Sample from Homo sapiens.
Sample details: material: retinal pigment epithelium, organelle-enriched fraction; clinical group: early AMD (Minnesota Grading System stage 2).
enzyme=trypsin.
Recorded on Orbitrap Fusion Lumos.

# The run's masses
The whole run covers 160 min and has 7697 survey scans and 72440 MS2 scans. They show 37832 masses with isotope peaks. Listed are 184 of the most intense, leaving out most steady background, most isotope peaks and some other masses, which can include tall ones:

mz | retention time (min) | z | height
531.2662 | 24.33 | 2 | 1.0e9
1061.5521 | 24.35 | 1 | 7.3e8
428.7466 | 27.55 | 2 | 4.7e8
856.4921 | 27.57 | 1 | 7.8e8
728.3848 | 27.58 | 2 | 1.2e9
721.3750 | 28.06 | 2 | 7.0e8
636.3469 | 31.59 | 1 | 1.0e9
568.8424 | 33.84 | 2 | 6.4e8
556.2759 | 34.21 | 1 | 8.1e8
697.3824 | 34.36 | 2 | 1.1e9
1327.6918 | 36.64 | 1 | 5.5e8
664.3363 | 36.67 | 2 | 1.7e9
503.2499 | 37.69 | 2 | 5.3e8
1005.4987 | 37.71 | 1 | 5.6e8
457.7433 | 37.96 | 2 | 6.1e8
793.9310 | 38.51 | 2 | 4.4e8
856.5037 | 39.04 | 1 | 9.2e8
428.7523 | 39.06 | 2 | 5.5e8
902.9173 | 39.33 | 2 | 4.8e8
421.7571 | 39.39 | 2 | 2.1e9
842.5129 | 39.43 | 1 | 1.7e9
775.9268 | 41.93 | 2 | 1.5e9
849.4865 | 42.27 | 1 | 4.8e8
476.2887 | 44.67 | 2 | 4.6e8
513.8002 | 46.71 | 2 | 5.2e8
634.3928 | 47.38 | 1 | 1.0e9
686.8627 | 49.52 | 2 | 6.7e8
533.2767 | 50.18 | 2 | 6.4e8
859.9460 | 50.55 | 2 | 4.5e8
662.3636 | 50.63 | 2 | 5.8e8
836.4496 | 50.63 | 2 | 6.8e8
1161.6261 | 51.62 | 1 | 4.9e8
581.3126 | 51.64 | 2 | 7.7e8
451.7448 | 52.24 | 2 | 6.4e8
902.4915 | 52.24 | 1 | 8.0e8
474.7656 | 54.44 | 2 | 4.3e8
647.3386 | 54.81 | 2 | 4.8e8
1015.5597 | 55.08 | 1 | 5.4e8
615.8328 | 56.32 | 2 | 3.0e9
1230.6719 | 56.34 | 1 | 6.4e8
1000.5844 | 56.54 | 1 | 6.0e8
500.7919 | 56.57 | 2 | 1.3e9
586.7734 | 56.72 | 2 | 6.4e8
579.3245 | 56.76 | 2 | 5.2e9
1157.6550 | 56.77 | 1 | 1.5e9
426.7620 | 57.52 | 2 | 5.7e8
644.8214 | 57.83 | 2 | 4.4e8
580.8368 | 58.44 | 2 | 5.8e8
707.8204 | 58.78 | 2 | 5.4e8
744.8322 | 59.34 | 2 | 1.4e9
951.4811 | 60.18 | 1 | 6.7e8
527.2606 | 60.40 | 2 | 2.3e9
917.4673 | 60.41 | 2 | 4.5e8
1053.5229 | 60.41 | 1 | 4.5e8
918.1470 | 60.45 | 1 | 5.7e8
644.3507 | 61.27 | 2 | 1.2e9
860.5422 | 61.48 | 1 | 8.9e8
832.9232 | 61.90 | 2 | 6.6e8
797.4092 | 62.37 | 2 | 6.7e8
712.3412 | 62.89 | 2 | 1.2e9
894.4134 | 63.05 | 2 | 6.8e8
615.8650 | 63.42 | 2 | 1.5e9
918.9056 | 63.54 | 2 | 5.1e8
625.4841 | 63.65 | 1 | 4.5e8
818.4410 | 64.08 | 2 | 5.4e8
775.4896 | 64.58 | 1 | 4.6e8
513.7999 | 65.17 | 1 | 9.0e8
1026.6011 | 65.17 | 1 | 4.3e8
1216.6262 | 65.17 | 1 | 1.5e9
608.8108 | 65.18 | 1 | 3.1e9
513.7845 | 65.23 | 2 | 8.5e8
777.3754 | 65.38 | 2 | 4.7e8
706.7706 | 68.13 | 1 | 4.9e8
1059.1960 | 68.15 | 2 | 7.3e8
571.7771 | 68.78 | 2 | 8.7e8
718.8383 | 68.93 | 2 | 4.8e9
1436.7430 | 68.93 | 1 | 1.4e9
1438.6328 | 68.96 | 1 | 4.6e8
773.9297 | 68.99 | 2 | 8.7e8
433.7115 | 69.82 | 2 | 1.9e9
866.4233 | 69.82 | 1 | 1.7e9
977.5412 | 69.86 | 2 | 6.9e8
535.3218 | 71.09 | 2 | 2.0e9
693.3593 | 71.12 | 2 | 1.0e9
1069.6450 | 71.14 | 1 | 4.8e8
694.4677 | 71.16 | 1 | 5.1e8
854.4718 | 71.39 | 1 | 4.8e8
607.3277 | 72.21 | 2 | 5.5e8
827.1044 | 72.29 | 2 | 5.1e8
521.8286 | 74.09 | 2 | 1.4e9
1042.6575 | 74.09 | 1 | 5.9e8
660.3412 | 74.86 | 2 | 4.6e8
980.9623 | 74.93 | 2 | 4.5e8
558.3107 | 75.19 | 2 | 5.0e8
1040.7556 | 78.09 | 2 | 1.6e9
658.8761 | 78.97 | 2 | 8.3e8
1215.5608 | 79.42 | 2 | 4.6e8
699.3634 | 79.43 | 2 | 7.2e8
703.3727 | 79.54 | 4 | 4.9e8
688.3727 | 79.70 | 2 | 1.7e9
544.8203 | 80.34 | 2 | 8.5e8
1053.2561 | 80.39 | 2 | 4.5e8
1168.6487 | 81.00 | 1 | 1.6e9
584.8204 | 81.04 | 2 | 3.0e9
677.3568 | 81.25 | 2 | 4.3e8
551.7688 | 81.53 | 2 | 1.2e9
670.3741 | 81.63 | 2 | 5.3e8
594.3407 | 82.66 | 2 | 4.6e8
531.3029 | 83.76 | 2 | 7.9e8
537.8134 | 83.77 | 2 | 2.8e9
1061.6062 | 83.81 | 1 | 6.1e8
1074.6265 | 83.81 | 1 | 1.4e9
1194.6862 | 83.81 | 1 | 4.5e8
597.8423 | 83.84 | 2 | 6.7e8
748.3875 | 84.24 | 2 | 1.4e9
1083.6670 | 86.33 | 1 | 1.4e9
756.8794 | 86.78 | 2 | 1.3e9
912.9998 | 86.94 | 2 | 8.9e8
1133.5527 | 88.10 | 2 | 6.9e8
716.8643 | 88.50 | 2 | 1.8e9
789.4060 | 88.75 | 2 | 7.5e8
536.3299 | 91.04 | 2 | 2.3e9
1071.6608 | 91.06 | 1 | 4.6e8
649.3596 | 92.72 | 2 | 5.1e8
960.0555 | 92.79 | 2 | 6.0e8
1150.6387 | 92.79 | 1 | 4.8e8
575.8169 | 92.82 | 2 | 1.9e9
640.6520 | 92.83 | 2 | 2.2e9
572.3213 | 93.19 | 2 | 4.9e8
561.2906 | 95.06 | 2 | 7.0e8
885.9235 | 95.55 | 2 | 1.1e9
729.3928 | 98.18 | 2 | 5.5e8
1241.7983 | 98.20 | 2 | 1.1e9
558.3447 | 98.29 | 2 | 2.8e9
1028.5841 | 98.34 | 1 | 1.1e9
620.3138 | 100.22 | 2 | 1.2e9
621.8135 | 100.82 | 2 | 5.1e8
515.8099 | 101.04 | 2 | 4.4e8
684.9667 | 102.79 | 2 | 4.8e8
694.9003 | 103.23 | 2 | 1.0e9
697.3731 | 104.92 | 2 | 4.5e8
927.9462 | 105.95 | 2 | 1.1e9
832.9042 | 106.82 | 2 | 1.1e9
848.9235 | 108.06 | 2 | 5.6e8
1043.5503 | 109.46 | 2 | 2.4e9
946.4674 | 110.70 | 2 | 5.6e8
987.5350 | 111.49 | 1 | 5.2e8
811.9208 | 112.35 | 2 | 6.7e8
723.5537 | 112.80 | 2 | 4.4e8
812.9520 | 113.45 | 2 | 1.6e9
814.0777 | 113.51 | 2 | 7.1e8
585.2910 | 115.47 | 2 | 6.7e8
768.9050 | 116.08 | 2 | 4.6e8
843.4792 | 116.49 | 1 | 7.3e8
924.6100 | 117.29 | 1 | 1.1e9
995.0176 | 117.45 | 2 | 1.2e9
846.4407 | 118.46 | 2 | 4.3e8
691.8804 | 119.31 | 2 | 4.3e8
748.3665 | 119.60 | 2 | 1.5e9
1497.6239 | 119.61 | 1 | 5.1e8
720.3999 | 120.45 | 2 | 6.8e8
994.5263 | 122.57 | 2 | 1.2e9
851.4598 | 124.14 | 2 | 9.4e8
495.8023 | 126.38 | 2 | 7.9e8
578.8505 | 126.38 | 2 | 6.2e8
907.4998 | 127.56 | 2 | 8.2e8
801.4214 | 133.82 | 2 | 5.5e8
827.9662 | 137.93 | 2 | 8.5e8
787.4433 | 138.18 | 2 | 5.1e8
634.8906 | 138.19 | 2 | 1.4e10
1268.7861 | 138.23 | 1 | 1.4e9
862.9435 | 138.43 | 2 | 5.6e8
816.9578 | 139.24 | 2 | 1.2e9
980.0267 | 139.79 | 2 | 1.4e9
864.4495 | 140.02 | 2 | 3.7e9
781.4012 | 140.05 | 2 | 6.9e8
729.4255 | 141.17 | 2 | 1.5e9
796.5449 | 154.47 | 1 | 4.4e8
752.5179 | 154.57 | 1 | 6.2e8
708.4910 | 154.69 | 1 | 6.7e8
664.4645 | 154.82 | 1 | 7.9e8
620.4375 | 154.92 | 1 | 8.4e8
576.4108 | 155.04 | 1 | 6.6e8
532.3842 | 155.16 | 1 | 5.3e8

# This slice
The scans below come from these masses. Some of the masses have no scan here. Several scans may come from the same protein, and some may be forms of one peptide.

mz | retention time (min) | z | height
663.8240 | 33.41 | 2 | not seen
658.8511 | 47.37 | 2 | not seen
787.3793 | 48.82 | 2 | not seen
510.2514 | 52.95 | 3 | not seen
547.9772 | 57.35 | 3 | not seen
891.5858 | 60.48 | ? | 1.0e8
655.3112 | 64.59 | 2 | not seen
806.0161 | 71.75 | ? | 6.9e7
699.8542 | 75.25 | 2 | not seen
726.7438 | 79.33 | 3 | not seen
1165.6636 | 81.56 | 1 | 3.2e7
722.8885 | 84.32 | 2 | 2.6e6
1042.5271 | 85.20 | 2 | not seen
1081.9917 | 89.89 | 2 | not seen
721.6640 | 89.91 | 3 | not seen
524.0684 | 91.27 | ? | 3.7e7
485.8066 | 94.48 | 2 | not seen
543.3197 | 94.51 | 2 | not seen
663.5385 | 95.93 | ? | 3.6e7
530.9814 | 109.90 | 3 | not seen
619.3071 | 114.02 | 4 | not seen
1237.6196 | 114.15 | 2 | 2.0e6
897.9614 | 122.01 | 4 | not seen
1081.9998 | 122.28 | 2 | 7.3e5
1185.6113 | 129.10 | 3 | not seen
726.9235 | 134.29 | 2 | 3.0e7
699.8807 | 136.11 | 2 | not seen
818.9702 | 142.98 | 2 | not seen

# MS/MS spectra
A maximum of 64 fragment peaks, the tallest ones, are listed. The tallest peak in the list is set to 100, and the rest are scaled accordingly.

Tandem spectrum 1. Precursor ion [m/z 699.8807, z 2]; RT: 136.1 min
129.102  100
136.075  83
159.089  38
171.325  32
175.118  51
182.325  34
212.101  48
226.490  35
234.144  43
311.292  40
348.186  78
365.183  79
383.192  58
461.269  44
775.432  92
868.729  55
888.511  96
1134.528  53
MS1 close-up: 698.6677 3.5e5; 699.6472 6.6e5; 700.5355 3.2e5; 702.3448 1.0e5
Fragment annotation:
- 234.144: y2 +SK
- 348.186: y3 +N
- 461.269: y4 +L
- 775.432: y7 +SNL
- 888.511: y8 +L
- 383.192: b4
- 129.102: y1-H2O
- 365.183: b4-H2O
Peptide call: [-17.0265]-QGLTQLSNLLNSK [confident, 99%]
Source protein: Plexin-B3 (PLXNB3, Q9ULL4)

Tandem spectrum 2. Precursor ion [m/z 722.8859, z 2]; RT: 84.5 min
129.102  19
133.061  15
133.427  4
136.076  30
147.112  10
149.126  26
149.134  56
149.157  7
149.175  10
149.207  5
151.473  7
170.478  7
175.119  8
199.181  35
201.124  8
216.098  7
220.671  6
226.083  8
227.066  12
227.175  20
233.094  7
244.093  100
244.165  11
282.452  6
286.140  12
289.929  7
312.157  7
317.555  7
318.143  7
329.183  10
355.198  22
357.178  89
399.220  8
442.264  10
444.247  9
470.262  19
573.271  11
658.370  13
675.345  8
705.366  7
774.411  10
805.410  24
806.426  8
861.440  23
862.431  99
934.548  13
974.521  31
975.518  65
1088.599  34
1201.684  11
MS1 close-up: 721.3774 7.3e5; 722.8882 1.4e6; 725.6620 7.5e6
Fragment annotation:
- 147.112: y1 +K
- 244.165: y2 +P
- 444.247: y4 +AT[+27.9949]
- 805.410: y7 +PTY
- 862.431: y8 +G
- 975.518: y9 +L
- 1088.599: y10 +L
- 1201.684: y11 +L
- 244.093: b2 +DQ
- 357.178: b3 +L
- 470.262: b4 +L
- 129.102: y1-H2O
- 355.198: y3-H2O
- 226.083: b2-H2O
- 227.066: b2-NH3
- 216.098: a2
- 329.183: a3
- 442.264: a4
- 199.181: int LL-CO
- 227.175: int LL
- 136.076: Y immonium
Peptide call: DQLLLGPTYAT[+27.9949]PK [fairly confident, 85%]
Source protein: Trifunctional enzyme subunit beta, mitochondrial (HADHB, P55084)

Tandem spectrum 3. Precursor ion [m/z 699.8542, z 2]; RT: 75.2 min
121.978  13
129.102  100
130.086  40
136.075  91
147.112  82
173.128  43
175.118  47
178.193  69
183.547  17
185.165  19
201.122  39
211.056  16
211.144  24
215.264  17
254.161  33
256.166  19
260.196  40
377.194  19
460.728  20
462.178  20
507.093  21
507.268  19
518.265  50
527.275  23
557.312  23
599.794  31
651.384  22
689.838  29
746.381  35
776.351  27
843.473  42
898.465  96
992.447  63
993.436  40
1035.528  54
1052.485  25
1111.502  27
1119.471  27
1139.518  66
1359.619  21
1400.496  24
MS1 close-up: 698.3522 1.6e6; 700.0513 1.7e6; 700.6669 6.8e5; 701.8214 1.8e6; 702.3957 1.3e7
Fragment annotation:
- 147.112: y1 +K
- 260.196: y2 +I
- 898.465: y8
- 1035.528: y9 +H
- 518.265: y9(2+)
- 599.794: y10(2+) +Y
- 201.122: b2 +SL
- 992.447: b9
- 1139.518: b10 +F
- 129.102: y1-H2O
- 130.086: y1-NH3
- 173.128: a2
- 136.075: Y immonium
Peptide call: SLYHGTFDAFIK [confident, 99%]
Source protein: Solute carrier family 25 member 44 (SLC25A44, Q96H78)

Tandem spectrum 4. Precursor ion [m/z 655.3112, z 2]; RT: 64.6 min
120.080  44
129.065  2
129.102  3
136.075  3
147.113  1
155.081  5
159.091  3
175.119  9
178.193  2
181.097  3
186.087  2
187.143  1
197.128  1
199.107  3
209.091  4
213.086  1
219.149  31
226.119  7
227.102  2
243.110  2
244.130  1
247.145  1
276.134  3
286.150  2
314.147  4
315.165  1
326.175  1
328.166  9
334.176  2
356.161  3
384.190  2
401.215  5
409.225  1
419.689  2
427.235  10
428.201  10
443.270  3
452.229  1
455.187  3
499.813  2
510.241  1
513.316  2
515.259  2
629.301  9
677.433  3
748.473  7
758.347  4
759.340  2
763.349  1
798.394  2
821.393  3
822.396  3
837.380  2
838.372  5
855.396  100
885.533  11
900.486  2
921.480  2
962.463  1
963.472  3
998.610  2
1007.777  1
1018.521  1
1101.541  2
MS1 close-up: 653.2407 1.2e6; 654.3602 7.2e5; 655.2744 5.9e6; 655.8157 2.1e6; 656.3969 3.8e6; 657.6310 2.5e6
Fragment annotation:
- 175.119: y1 +R
- 401.215: y3 +PE
- 515.259: y4 +N
- 629.301: y5 +N
- 758.347: y6 +E
- 855.396: y7 +P
- 428.201: y7(2+)
- 1101.541: y9 +FV
- 209.091: b2 +[-17.0265]-QP
- 356.161: b3 +F
- 286.150: y2-H2O
- 384.190: y3-NH3
- 837.380: y7-H2O
- 838.372: y7-NH3
- 419.689: y7-NH3(2+)
- 181.097: a2
- 328.166: a3
- 197.128: int VP
- 199.107: int PE-CO
- 219.149: int FV-CO
- 227.102: int PE
- 247.145: int FV
- 455.187: int PENN
- 120.080: F immonium
Peptide call: [-17.0265]-QPFVPENNPER [confident, 99%]
Source protein: Surfeit locus protein 1 (SURF1, Q15526)

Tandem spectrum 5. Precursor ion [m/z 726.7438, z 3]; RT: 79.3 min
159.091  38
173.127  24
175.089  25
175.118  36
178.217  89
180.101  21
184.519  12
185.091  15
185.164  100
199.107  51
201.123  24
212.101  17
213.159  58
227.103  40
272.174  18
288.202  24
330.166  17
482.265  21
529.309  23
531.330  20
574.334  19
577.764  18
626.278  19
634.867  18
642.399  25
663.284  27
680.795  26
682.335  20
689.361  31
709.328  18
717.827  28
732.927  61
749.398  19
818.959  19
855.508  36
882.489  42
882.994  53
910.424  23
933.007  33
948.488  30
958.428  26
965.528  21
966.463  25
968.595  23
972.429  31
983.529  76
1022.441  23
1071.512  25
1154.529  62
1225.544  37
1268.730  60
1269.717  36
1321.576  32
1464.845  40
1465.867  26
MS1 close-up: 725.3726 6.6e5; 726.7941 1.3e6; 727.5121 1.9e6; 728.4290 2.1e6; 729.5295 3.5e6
Fragment annotation:
- 175.118: y1 +R
- 272.174: y2 +P
- 529.309: y5 +TVG
- 642.399: y6 +I
- 855.508: y8 +NV
- 968.595: y9 +L
- 1268.730: y12 +GDK
- 634.867: y12(2+)
- 1464.845: y14 +PV
- 732.927: y14(2+)
- 882.489: y18(2+)
- 933.007: y19(2+) +T
- 983.529: y20(2+) +T
- 213.159: b2 +VL
- 185.164: a2
- 882.994: y18(2+) M+1
Peptide call: VLTTGAGNPVGDKLNVITVGPR [confident, 99%]
Source protein: Catalase (CAT, P04040)

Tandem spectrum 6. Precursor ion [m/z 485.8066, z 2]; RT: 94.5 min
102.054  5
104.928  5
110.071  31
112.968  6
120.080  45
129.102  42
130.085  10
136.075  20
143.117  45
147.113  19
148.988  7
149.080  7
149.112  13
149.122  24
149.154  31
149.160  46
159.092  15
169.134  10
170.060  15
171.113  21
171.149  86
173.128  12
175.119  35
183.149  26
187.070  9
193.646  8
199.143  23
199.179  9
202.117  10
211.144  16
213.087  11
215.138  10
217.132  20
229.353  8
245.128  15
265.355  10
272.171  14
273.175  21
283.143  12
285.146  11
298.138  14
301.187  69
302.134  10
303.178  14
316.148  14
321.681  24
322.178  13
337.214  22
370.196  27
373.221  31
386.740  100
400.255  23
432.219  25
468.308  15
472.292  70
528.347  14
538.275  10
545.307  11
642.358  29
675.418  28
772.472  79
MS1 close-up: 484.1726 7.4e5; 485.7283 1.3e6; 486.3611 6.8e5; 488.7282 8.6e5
Fragment annotation:
- 147.113: y1 +K
- 301.187: y3 +PG
- 400.255: y4 +V
- 528.347: y5 +K
- 675.418: y6 +F
- 772.472: y7 +P
- 386.740: y7(2+)
- 199.143: b2 +VV
- 129.102: y1-H2O
- 130.085: y1-NH3
- 171.149: a2
- 373.221: int PFK
- 472.292: int VPFK
- 120.080: F immonium
Peptide call: VVPFKVPGK [confident, 99%]
Source protein: Trifunctional enzyme subunit beta, mitochondrial (HADHB, P55084)

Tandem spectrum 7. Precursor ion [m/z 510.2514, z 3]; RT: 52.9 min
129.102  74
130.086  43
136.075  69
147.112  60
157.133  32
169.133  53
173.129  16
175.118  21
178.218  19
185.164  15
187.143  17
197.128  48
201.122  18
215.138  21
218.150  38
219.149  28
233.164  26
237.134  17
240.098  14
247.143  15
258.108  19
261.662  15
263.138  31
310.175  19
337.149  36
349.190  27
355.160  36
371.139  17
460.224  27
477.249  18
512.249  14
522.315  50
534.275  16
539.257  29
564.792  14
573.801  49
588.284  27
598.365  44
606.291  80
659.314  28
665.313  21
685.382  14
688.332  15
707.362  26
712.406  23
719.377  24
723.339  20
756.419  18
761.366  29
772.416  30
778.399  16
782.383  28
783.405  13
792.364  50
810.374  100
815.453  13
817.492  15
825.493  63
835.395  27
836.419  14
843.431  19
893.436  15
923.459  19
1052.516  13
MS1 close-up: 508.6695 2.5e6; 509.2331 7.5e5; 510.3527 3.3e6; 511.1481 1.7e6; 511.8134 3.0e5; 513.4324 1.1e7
Fragment annotation:
- 147.112: y1 +K
- 218.150: y2 +A
- 349.190: y3 +M
- 477.249: y4 +Q
- 606.291: y5 +E
- 719.377: y6 +L
- 893.436: y8 +SS
- 573.801: y10(2+) +RP
- 707.362: y13(2+) +N[-17.0265]GI
- 539.257: b5
- 723.339: b7 +PS
- 810.374: b8 +S
- 923.459: b9 +L
- 129.102: y1-H2O
- 130.086: y1-NH3
- 201.122: y2-NH3
- 460.224: y4-NH3
- 588.284: y5-H2O
- 564.792: y10-H2O(2+)
- 792.364: b8-H2O
- 782.383: a8
Peptide call: DN[-17.0265]GIRPSSLEQMAK [leaning, 70%]
Source protein: Trifunctional enzyme subunit beta, mitochondrial (HADHB, P55084), if the peptide is right

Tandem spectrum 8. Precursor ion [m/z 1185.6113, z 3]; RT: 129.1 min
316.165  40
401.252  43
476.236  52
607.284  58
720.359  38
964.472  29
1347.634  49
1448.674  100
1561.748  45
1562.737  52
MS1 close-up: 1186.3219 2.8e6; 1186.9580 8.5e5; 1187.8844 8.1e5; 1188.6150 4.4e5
Fragment annotation:
- 476.236: y4
- 607.284: y5 +M
- 720.359: y6 +I
- 964.472: y8 +ML
- 1347.634: y13
- 1448.674: y14 +T
- 1561.748: y15 +L
- 316.165: int PAF
Peptide call: LKPAFIKPYGTVTAANSSFLTD[-18.0106]GASAMLIMAEEK [doubtful, 30%] / LKPAFIKPYGTVTAANSSFLTDGAS[-18.0106]AMLIMAEEK [doubtful, 5%]
Source protein: Trifunctional enzyme subunit beta, mitochondrial (HADHB, P55084), if the peptide is right

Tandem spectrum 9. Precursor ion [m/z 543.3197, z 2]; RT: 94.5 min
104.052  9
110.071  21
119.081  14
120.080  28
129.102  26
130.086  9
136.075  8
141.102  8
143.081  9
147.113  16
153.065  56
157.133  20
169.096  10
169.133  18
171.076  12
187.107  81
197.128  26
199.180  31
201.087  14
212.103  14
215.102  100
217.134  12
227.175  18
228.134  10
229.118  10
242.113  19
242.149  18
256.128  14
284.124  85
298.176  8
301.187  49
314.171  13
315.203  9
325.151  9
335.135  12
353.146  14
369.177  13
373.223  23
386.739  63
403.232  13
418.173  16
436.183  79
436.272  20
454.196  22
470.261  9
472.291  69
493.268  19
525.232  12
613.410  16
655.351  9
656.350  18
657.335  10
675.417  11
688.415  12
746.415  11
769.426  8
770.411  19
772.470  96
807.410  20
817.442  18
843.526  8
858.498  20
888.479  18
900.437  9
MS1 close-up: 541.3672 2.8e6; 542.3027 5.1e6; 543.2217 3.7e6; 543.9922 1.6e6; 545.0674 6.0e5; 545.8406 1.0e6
Against scan 6, the neutral mass is about 115.03 Da heavier. Shared peaks include that scan's y1, y3, y6, y7 and y7(2+). Shifted by that mass: scan 6's b2 to 314.171 (b3 here).
Fragment annotation:
- 147.113: y1 +K
- 301.187: y3 +PG
- 675.417: y6 +FKV
- 772.470: y7 +P
- 386.739: y7(2+)
- 436.272: y8(2+) +V
- 215.102: b2 +DV
- 314.171: b3 +V
- 129.102: y1-H2O
- 130.086: y1-NH3
- 187.107: a2
- 373.223: int PFK
- 472.291: int VPFK
- 120.080: F immonium
Peptide call: DVVPFKVPGK [confident, 99%]
Source protein: Trifunctional enzyme subunit beta, mitochondrial (HADHB, P55084)

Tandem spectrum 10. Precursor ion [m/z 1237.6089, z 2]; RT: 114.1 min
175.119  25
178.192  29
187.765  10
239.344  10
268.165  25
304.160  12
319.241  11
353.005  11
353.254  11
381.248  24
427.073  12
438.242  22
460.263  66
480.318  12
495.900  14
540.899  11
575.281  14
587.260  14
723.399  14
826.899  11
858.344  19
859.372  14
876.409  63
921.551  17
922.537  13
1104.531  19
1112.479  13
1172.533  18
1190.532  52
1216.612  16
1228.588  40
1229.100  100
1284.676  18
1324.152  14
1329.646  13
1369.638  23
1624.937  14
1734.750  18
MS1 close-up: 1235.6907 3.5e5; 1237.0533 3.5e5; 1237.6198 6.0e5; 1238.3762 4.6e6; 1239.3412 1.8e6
Fragment annotation:
- 175.119: y1 +R
- 304.160: y2 +E
- 460.263: y3 +R
- 575.281: y4 +D
- 1190.532: y9
- 876.409: y14(2+)
- 268.165: b3 +GPL
- 381.248: b4 +L
- 480.318: b5 +V
- 723.399: b7 +QD
- 1284.676: b12
- 1172.533: y9-H2O
- 353.254: a4
- 1228.588: precursor-H2O(2+)
- 1229.100: precursor-NH3(2+)
Peptide call: GPLLVQDVVFTDEMAHFDRER [confident, 99%]
Source protein: Catalase (CAT, P04040)

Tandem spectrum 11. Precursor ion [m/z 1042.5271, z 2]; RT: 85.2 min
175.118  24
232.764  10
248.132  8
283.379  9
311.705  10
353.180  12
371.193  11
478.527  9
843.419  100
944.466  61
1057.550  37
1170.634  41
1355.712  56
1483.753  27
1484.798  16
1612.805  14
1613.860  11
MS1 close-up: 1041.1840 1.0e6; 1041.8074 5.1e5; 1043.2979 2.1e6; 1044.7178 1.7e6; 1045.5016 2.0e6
Fragment annotation:
- 175.118: y1 +R
- 843.419: y7
- 944.466: y8 +T
- 1057.550: y9 +L
- 1170.634: y10 +L
- 1355.712: y12 +GQ
- 1612.805: y14 +EQ
- 371.193: b3 +ELQ
- 353.180: b3-H2O
Peptide call: ELQTEQGQLLTPEEVVDR [confident, 99%]
Source protein: Guanylyl cyclase-activating protein 2 (GUCA1B, Q9UMX6)

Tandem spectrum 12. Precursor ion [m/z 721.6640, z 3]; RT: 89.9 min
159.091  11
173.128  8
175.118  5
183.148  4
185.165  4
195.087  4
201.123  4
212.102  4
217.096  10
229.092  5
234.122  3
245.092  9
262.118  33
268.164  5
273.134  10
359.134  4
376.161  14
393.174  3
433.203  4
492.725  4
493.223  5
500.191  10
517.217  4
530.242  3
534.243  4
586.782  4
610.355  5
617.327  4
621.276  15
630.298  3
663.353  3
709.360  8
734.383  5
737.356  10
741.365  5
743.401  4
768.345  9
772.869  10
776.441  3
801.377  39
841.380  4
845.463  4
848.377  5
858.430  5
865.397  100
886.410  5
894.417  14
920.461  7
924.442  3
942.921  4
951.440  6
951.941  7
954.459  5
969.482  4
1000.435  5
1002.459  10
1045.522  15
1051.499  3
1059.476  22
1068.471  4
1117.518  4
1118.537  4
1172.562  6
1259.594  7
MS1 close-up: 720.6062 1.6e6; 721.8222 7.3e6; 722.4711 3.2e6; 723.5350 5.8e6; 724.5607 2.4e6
Fragment annotation:
- 175.118: y1 +R
- 493.223: y4 +TGC[+57.0215]
- 621.276: y6 +GA
- 768.345: y7 +F
- 865.397: y8 +P
- 433.203: y8(2+)
- 1002.459: y9 +H
- 1059.476: y10 +G
- 530.242: y10(2+)
- 1172.562: y11 +L
- 586.782: y11(2+)
- 1259.594: y12 +S
- 630.298: y12(2+)
- 772.869: y15(2+) +GS[+27.9949]L
- 801.377: y16(2+) +G
- 894.417: y17(2+) +W
- 951.440: y18(2+) +N
- 262.118: b2 +FN
- 376.161: b3 +N
- 886.410: b17(2+)
- 848.377: y8-NH3
- 492.725: y9-H2O(2+)
- 942.921: y18-NH3(2+)
- 245.092: b2-NH3
- 359.134: b3-NH3
- 234.122: a2
- 173.128: int LS-CO
- 195.087: int GH
- 201.123: int LS
- 229.092: int NN
- 159.091: W immonium
- 951.941: y18(2+) M+1
Peptide call: FNNWGGS[+27.9949]LSLGHPFGATGC[+57.0215]R [fairly confident, 85%]
Source protein: Trifunctional enzyme subunit beta, mitochondrial (HADHB, P55084)

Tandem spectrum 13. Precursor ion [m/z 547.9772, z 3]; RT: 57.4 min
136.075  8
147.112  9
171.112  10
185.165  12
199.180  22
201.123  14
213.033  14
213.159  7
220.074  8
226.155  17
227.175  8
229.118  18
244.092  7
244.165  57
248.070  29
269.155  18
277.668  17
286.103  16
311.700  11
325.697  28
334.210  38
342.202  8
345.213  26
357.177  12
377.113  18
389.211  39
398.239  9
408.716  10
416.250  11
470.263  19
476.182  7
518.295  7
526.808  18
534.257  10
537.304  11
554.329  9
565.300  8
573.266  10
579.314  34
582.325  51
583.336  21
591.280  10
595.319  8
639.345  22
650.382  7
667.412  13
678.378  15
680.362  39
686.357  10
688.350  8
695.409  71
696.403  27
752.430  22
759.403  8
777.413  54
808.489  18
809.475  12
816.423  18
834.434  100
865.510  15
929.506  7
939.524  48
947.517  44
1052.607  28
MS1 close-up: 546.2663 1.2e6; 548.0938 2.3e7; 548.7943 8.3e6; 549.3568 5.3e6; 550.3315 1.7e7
Fragment annotation:
- 147.112: y1 +K
- 244.165: y2 +P
- 345.213: y3 +T
- 416.250: y4 +A
- 579.314: y5 +Y
- 680.362: y6 +T
- 777.413: y7 +P
- 389.211: y7(2+)
- 834.434: y8 +G
- 947.517: y9 +L
- 226.155: b2 +PK
- 582.325: b5 +DQL
- 695.409: b6 +L
- 808.489: b7 +L
- 865.510: b8 +G
- 398.239: y4-H2O
- 759.403: y7-H2O
- 816.423: y8-H2O
- 408.716: y8-H2O(2+)
- 929.506: y9-H2O
- 565.300: b5-NH3
- 678.378: b6-NH3
- 554.329: a5
- 667.412: a6
- 171.112: int LG
- 199.180: int LL-CO
- 227.175: int LL
- 244.092: int DQ
- 357.177: int DQL
- 470.263: int DQLL
- 534.257: int PTYAT
- 136.075: Y immonium
Peptide call: PKDQLLLGPTYATPK [confident, 99%]
Source protein: Trifunctional enzyme subunit beta, mitochondrial (HADHB, P55084)

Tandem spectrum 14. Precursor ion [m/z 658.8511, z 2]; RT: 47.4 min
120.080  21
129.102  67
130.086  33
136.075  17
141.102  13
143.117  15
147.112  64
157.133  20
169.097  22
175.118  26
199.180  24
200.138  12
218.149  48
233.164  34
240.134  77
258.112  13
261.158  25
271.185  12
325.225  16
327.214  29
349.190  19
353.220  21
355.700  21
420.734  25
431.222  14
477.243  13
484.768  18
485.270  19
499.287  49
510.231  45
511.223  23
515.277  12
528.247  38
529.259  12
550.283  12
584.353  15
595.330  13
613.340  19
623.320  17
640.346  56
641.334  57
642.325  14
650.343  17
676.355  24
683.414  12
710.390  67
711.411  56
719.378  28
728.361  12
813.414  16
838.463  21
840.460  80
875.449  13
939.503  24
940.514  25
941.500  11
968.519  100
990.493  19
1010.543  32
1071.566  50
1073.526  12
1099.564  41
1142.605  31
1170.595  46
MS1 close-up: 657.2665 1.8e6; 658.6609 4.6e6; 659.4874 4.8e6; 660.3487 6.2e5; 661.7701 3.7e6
Fragment annotation:
- 147.112: y1 +K
- 218.149: y2 +A
- 349.190: y3 +M
- 477.243: y4 +Q
- 719.378: y6 +LE
- 990.493: y9 +PSS
- 327.214: b3 +GIR
- 711.411: b7
- 840.460: b8 +E
- 420.734: b8(2+)
- 968.519: b9 +Q
- 484.768: b9(2+)
- 1099.564: b10 +M
- 550.283: b10(2+)
- 1170.595: b11 +A
- 129.102: y1-H2O
- 130.086: y1-NH3
- 200.138: y2-H2O
- 143.117: a2
- 1071.566: a10
- 1142.605: a11
- 650.343: precursor-NH3(2+)
- 485.270: b9(2+) M+1
Peptide call: GIRPSSLEQMAK [confident, 99%]
Source protein: Trifunctional enzyme subunit beta, mitochondrial (HADHB, P55084)

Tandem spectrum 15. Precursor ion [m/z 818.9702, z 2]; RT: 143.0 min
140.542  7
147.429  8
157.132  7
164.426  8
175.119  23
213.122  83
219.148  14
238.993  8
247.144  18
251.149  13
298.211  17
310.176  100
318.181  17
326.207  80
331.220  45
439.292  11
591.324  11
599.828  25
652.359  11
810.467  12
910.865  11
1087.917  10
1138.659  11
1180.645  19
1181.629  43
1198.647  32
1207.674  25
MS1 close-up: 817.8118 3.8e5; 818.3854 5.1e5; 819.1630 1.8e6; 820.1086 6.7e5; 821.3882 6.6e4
Fragment annotation:
- 175.119: y1 +R
- 331.220: y2 +R
- 1198.647: y10
- 599.828: y10(2+)
- 213.122: b2 +[+27.9949]-IA
- 326.207: b3 +L
- 439.292: b4 +L
- 1180.645: y10-H2O
- 1181.629: y10-NH3
- 298.211: a3
- 810.467: precursor-NH3(2+)
Peptide call: [+27.9949]-IALLPLLQAETDRR [tentative, 40%]
Source protein: NADH dehydrogenase [ubiquinone] 1 alpha subcomplex subunit 13 (NDUFA13, Q9P0J0), if the peptide is right

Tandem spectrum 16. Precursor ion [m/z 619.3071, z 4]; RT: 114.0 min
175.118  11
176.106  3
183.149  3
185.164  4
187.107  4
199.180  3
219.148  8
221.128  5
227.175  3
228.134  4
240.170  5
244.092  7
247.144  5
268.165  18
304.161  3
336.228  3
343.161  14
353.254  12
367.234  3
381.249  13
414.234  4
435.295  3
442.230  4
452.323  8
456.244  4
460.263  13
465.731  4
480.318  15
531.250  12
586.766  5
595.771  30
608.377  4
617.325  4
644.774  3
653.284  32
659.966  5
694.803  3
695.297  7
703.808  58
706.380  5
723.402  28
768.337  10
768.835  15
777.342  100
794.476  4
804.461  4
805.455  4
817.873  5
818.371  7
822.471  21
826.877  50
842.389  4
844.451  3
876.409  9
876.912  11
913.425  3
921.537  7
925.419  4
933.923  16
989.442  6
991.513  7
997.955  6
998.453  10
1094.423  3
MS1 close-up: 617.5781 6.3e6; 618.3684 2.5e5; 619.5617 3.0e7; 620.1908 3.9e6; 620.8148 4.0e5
The same neutral mass as scan 10, in a different charge state and at about the same time. Recurring here: that scan's b3, b4, b5, b7, y1, y2, y3 and y14(2+).
Fragment annotation:
- 175.118: y1 +R
- 304.161: y2 +E
- 460.263: y3 +R
- 465.731: y7(2+)
- 531.250: y8(2+) +M
- 595.771: y9(2+) +E
- 653.284: y10(2+) +D
- 703.808: y11(2+) +T
- 777.342: y12(2+) +F
- 826.877: y13(2+) +V
- 876.409: y14(2+) +V
- 933.923: y15(2+) +D
- 997.955: y16(2+) +Q
- 268.165: b3 +GPL
- 381.249: b4 +L
- 480.318: b5 +V
- 608.377: b6 +Q
- 723.402: b7 +D
- 822.471: b8 +V
- 921.537: b9 +V
- 842.389: y6-NH3
- 913.425: y7-NH3
- 586.766: y9-H2O(2+)
- 644.774: y10-NH3(2+)
- 694.803: y11-H2O(2+)
- 695.297: y11-NH3(2+)
- 768.337: y12-H2O(2+)
- 768.835: y12-NH3(2+)
- 817.873: y13-H2O(2+)
- 925.419: y15-NH3(2+)
- 989.442: y16-NH3(2+)
- 706.380: b7-NH3
- 804.461: b8-H2O
- 240.170: a3
- 353.254: a4
- 452.323: a5
- 794.476: a8
- 199.180: int LL-CO
- 219.148: int VF-CO
- 227.175: int LL
- 228.134: int VQ
- 244.092: int QD
- 247.144: int VF
- 343.161: int VQD
- 442.230: int VQDV
- 456.244: int LVQD
- 818.371: y13-H2O(2+) M+1
- 876.912: y14(2+) M+1
- 998.453: y16(2+) M+1
Peptide call: GPLLVQDVVFTDEMAHFDRER [confident, 98%]
Source protein: Catalase (CAT, P04040)

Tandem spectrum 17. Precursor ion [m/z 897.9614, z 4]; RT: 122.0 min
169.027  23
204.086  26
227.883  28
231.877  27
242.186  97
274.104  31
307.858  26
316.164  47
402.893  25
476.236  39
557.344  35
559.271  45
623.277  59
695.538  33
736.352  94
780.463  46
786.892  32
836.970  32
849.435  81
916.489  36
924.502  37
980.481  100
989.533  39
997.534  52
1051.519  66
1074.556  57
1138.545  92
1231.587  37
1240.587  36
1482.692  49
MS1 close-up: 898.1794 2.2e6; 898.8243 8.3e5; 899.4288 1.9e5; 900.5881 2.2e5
Fragment annotation:
- 476.236: y4
- 623.277: y5 +M[+15.9949]
- 736.352: y6 +I
- 849.435: y7 +L
- 980.481: y8 +M
- 1051.519: y9 +A
- 1138.545: y10 +S
- 1482.692: y14
- 242.186: b2 +LK
- 557.344: b5 +PAF
- 836.970: b16(2+)
- 997.534: b19(2+) +SSF
- 989.533: b29(3+)
- 559.271: y5-CH4SO
- 1074.556: y10-CH4SO
- 274.104: int TDG
- 316.164: int PAF
Peptide call: LKPAFIKPYGTVTAANSSFLTDGASAMLIM[+15.9949]AEEK [fairly confident, 90%]
Source protein: Trifunctional enzyme subunit beta, mitochondrial (HADHB, P55084)

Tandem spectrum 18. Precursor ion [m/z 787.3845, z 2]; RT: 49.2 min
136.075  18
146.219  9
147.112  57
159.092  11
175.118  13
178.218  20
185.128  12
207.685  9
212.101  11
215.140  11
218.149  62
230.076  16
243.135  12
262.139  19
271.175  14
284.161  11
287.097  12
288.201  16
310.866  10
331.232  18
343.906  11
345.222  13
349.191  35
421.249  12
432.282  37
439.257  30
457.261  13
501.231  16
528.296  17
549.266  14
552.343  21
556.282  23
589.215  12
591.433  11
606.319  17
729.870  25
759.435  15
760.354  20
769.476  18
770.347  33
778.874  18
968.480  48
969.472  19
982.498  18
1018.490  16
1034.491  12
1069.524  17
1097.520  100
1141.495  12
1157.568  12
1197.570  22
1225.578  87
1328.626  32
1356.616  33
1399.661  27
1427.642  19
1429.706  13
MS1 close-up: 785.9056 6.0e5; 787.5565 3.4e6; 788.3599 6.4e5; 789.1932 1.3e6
Fragment annotation:
- 147.112: y1 +K
- 218.149: y2 +A
- 349.191: y3 +M
- 1018.490: y9
- 729.870: y13(2+)
- 230.076: b2 +DN
- 287.097: b3 +G
- 556.282: b5 +IR
- 968.480: b9
- 1097.520: b10 +E
- 549.266: b10(2+)
- 1225.578: b11 +Q
- 1356.616: b12 +M
- 1427.642: b13 +A
- 501.231: y9-NH3(2+)
- 1157.568: y10-NH3
- 1069.524: a10
- 1328.626: a12
- 1399.661: a13
- 778.874: precursor-NH3(2+)
- 215.140: int LE-CO
- 243.135: int LE
Peptide call: DNGIRPSS[+27.9949]LEQMAK [tentative, 45%] / DNGIRPS[+27.9949]SLEQMAK [tentative, 40%]
Source protein: Trifunctional enzyme subunit beta, mitochondrial (HADHB, P55084)

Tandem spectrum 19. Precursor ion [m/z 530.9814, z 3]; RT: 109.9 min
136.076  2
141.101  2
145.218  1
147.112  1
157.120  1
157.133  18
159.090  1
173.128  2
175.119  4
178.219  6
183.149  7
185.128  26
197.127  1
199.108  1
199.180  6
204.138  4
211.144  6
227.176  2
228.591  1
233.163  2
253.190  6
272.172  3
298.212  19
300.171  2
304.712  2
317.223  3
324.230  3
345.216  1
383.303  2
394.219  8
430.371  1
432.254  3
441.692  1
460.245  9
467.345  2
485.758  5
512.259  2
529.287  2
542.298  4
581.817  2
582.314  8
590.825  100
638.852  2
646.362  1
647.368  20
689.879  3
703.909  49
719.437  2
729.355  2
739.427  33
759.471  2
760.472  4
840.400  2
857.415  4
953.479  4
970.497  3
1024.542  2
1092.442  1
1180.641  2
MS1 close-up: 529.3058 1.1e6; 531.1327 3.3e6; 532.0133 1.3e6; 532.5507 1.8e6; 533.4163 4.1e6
Fragment annotation:
- 175.119: y1 +R
- 529.287: y4 +TD[-18.0106]R
- 729.355: y6 +AE
- 857.415: y7 +Q
- 970.497: y8 +L
- 485.758: y8(2+)
- 542.298: y9(2+) +L
- 1180.641: y10 +P
- 590.825: y10(2+)
- 647.368: y11(2+) +L
- 703.909: y12(2+) +L
- 739.427: y13(2+) +A
- 185.128: b2 +IA
- 298.212: b3 +L
- 512.259: y4-NH3
- 840.400: y7-NH3
- 953.479: y8-NH3
- 581.817: y10-H2O(2+)
- 582.314: y10-NH3(2+)
- 638.852: y11-NH3(2+)
- 157.133: a2
- 183.149: int LP-CO
- 199.180: int LL-CO
- 211.144: int LP
- 227.176: int LL
- 324.230: int LLP
Peptide call: IALLPLLQAETD[-18.0106]RR [leaning, 65%] / IALLPLLQAET[-18.0106]DRR [doubtful, 25%]
Source protein: NADH dehydrogenase [ubiquinone] 1 alpha subcomplex subunit 13 (NDUFA13, Q9P0J0)

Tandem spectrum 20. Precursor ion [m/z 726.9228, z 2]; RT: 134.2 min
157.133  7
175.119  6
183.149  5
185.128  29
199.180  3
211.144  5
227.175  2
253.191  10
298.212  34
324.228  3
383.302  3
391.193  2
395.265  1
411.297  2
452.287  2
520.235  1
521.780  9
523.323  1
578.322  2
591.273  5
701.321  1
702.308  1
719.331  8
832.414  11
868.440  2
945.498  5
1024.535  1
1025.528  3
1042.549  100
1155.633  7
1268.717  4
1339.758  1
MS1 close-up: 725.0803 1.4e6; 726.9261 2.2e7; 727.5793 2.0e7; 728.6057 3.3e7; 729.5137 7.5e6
Fragment annotation:
- 175.119: y1 +R
- 391.193: y3 +TD
- 520.235: y4 +E
- 591.273: y5 +A
- 719.331: y6 +Q
- 832.414: y7 +L
- 945.498: y8 +L
- 1042.549: y9 +P
- 521.780: y9(2+)
- 1155.633: y10 +L
- 578.322: y10(2+)
- 1268.717: y11 +L
- 1339.758: y12 +A
- 185.128: b2 +IA
- 298.212: b3 +L
- 411.297: b4 +L
- 701.321: y6-H2O
- 702.308: y6-NH3
- 1024.535: y9-H2O
- 1025.528: y9-NH3
- 157.133: a2
- 383.302: a4
- 183.149: int LP-CO
- 199.180: int LL-CO
- 211.144: int LP
- 227.175: int LL
- 324.228: int LLP
- 395.265: int ALLP
- 452.287: int PLLQ
- 523.323: int PLLQA
Peptide call: IALLPLLQAETDR [confident, 99%]
Source protein: NADH dehydrogenase [ubiquinone] 1 alpha subcomplex subunit 13 (NDUFA13, Q9P0J0)

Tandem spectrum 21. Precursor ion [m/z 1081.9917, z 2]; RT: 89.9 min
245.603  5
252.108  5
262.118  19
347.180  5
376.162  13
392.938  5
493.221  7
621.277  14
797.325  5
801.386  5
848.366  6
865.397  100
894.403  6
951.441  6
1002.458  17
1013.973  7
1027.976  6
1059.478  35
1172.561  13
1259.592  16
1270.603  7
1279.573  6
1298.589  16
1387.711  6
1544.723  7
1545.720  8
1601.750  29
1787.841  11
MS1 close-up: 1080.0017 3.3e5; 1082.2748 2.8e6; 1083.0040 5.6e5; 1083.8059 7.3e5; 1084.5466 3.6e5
The same neutral mass as scan 12, in a different charge state and at about the same time. Shared peaks include that scan's y6, y8, y9, y10, y11, y12, y16(2+) and y18(2+).
Fragment annotation:
- 493.221: y4
- 621.277: y6 +GA
- 865.397: y8 +PF
- 1002.458: y9 +H
- 1059.478: y10 +G
- 1172.561: y11 +L
- 1259.592: y12 +S
- 1544.723: y15 +GS[+27.9949]L
- 1601.750: y16 +G
- 801.386: y16(2+)
- 1787.841: y17 +W
- 951.441: y18(2+) +N
- 262.118: b2 +FN
- 376.162: b3 +N
- 1298.589: b12
- 848.366: y8-NH3
- 1270.603: a12
- 1545.720: y15 M+1
Peptide call: FNNWGGS[+27.9949]LSLGHPFGATGC[+57.0215]R [fairly confident, 85%]
Source protein: Trifunctional enzyme subunit beta, mitochondrial (HADHB, P55084)

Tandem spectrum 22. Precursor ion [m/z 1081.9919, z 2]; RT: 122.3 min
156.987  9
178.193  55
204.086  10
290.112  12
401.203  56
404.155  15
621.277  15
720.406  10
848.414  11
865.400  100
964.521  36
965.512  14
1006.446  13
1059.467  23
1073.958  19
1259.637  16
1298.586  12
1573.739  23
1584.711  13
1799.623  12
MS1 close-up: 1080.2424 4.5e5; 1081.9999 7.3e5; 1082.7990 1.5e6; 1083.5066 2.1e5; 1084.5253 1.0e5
Fragment annotation:
- 621.277: y6
- 865.400: y8 +PF
- 1059.467: y10 +GH
- 1573.739: y16
- 290.112: b2 +[+27.9949]-FN
- 404.155: b3 +N
- 1298.586: b12
Peptide call: [+27.9949]-FNNWGGSLSLGHPFGATGC[+57.0215]R [tentative, 40%]
Source protein: Trifunctional enzyme subunit beta, mitochondrial (HADHB, P55084), if the peptide is right

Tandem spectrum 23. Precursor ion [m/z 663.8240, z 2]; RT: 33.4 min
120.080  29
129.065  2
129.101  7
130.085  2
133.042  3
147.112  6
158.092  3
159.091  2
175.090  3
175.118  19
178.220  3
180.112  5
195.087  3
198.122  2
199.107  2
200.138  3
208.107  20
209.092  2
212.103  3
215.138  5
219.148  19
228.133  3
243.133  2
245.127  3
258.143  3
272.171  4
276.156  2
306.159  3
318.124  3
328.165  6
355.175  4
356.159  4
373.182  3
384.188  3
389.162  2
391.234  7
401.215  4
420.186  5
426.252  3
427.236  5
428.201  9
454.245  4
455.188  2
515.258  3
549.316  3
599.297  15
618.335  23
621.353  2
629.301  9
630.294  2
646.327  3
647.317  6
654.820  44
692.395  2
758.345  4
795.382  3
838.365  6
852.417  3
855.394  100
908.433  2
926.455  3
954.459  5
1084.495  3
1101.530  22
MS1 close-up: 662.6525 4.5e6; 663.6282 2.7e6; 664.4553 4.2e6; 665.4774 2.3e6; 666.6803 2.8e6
Relative to scan 4, the neutral mass is about 17.03 Da heavier. The peaks in common include scan 4's y1, y3, y4, y5, y6, y7, y7(2+) and y9. Shifted by that mass: that scan's b3 to 373.182.
Fragment annotation:
- 175.118: y1 +R
- 401.215: y3 +PE
- 515.258: y4 +N
- 629.301: y5 +N
- 758.345: y6 +E
- 855.394: y7 +P
- 428.201: y7(2+)
- 954.459: y8 +V
- 1101.530: y9 +F
- 373.182: b3 +QPF
- 926.455: b8
- 158.092: y1-NH3
- 384.188: y3-NH3
- 838.365: y7-NH3
- 1084.495: y9-NH3
- 208.107: b2-H2O
- 209.092: b2-NH3
- 355.175: b3-H2O
- 356.159: b3-NH3
- 454.245: b4-H2O
- 795.382: b7-NH3
- 908.433: b8-H2O
- 198.122: a2
- 654.820: precursor-H2O(2+)
- 212.103: int NP
- 245.127: int PF
- 455.188: int PENN
- 120.080: F immonium
Peptide call: QPFVPENNPER [confident, 99%]
Source protein: Surfeit locus protein 1 (SURF1, Q15526)

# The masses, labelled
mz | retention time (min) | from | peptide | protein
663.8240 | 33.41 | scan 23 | QPFVPENNPER | SURF1
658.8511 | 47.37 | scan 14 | GIRPSSLEQMAK | HADHB
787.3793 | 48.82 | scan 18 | DNGIRPSS[+27.9949]LEQMAK (site uncertain) | HADHB
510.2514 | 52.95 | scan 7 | DN[-17.0265]GIRPSSLEQMAK (uncertain) | HADHB, if the peptide is right
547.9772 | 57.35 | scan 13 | PKDQLLLGPTYATPK | HADHB
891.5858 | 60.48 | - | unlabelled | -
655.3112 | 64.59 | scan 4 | [-17.0265]-QPFVPENNPER | SURF1
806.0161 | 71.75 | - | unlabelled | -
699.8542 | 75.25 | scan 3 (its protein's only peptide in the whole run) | SLYHGTFDAFIK | SLC25A44 (rests on one peptide)
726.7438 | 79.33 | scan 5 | VLTTGAGNPVGDKLNVITVGPR | CAT
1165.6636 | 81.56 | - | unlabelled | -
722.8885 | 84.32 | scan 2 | DQLLLGPTYAT[+27.9949]PK | HADHB
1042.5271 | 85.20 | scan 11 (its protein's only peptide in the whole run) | ELQTEQGQLLTPEEVVDR | GUCA1B (rests on one peptide)
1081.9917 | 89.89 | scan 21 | FNNWGGS[+27.9949]LSLGHPFGATGC[+57.0215]R | HADHB
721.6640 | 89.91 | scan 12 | FNNWGGS[+27.9949]LSLGHPFGATGC[+57.0215]R | HADHB
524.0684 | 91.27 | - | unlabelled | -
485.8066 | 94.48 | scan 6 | VVPFKVPGK | HADHB
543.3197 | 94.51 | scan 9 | DVVPFKVPGK | HADHB
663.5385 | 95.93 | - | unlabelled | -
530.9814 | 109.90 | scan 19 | IALLPLLQAETD[-18.0106]RR (site uncertain) | NDUFA13
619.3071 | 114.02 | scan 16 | GPLLVQDVVFTDEMAHFDRER | CAT
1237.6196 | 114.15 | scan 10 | GPLLVQDVVFTDEMAHFDRER | CAT
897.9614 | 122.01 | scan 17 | LKPAFIKPYGTVTAANSSFLTDGASAMLIM[+15.9949]AEEK | HADHB
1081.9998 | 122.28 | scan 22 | [+27.9949]-FNNWGGSLSLGHPFGATGC[+57.0215]R (only a guess) | HADHB, if the peptide is right
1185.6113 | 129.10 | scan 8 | LKPAFIKPYGTVTAANSSFLTD[-18.0106]GASAMLIMAEEK (only a guess) | HADHB, if the peptide is right
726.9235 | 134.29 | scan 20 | IALLPLLQAETDR | NDUFA13
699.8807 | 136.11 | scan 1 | [-17.0265]-QGLTQLSNLLNSK | PLXNB3
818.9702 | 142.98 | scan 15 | [+27.9949]-IALLPLLQAETDRR (only a guess) | NDUFA13, if the peptide is right

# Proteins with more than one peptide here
- Scans 2, 6, 9, 12, 13, 14, 17, 18 and 21: 8 peptides of Trifunctional enzyme subunit beta, mitochondrial (HADHB, P55084). These scans cover residues 263-272, 278-325, 347-361 and 417-436 of its 474 residues. Scans 7, 8 and 22 may belong here too.
- Scans 5, 10 and 16: 2 peptides of Catalase (CAT, P04040). These scans cover residues 26-68 of its 527 residues.
- Scans 19 and 20: 2 peptides of NADH dehydrogenase [ubiquinone] 1 alpha subcomplex subunit 13 (NDUFA13, Q9P0J0). These scans cover residues 69-82 of its 144 residues. Scan 15 may belong here too.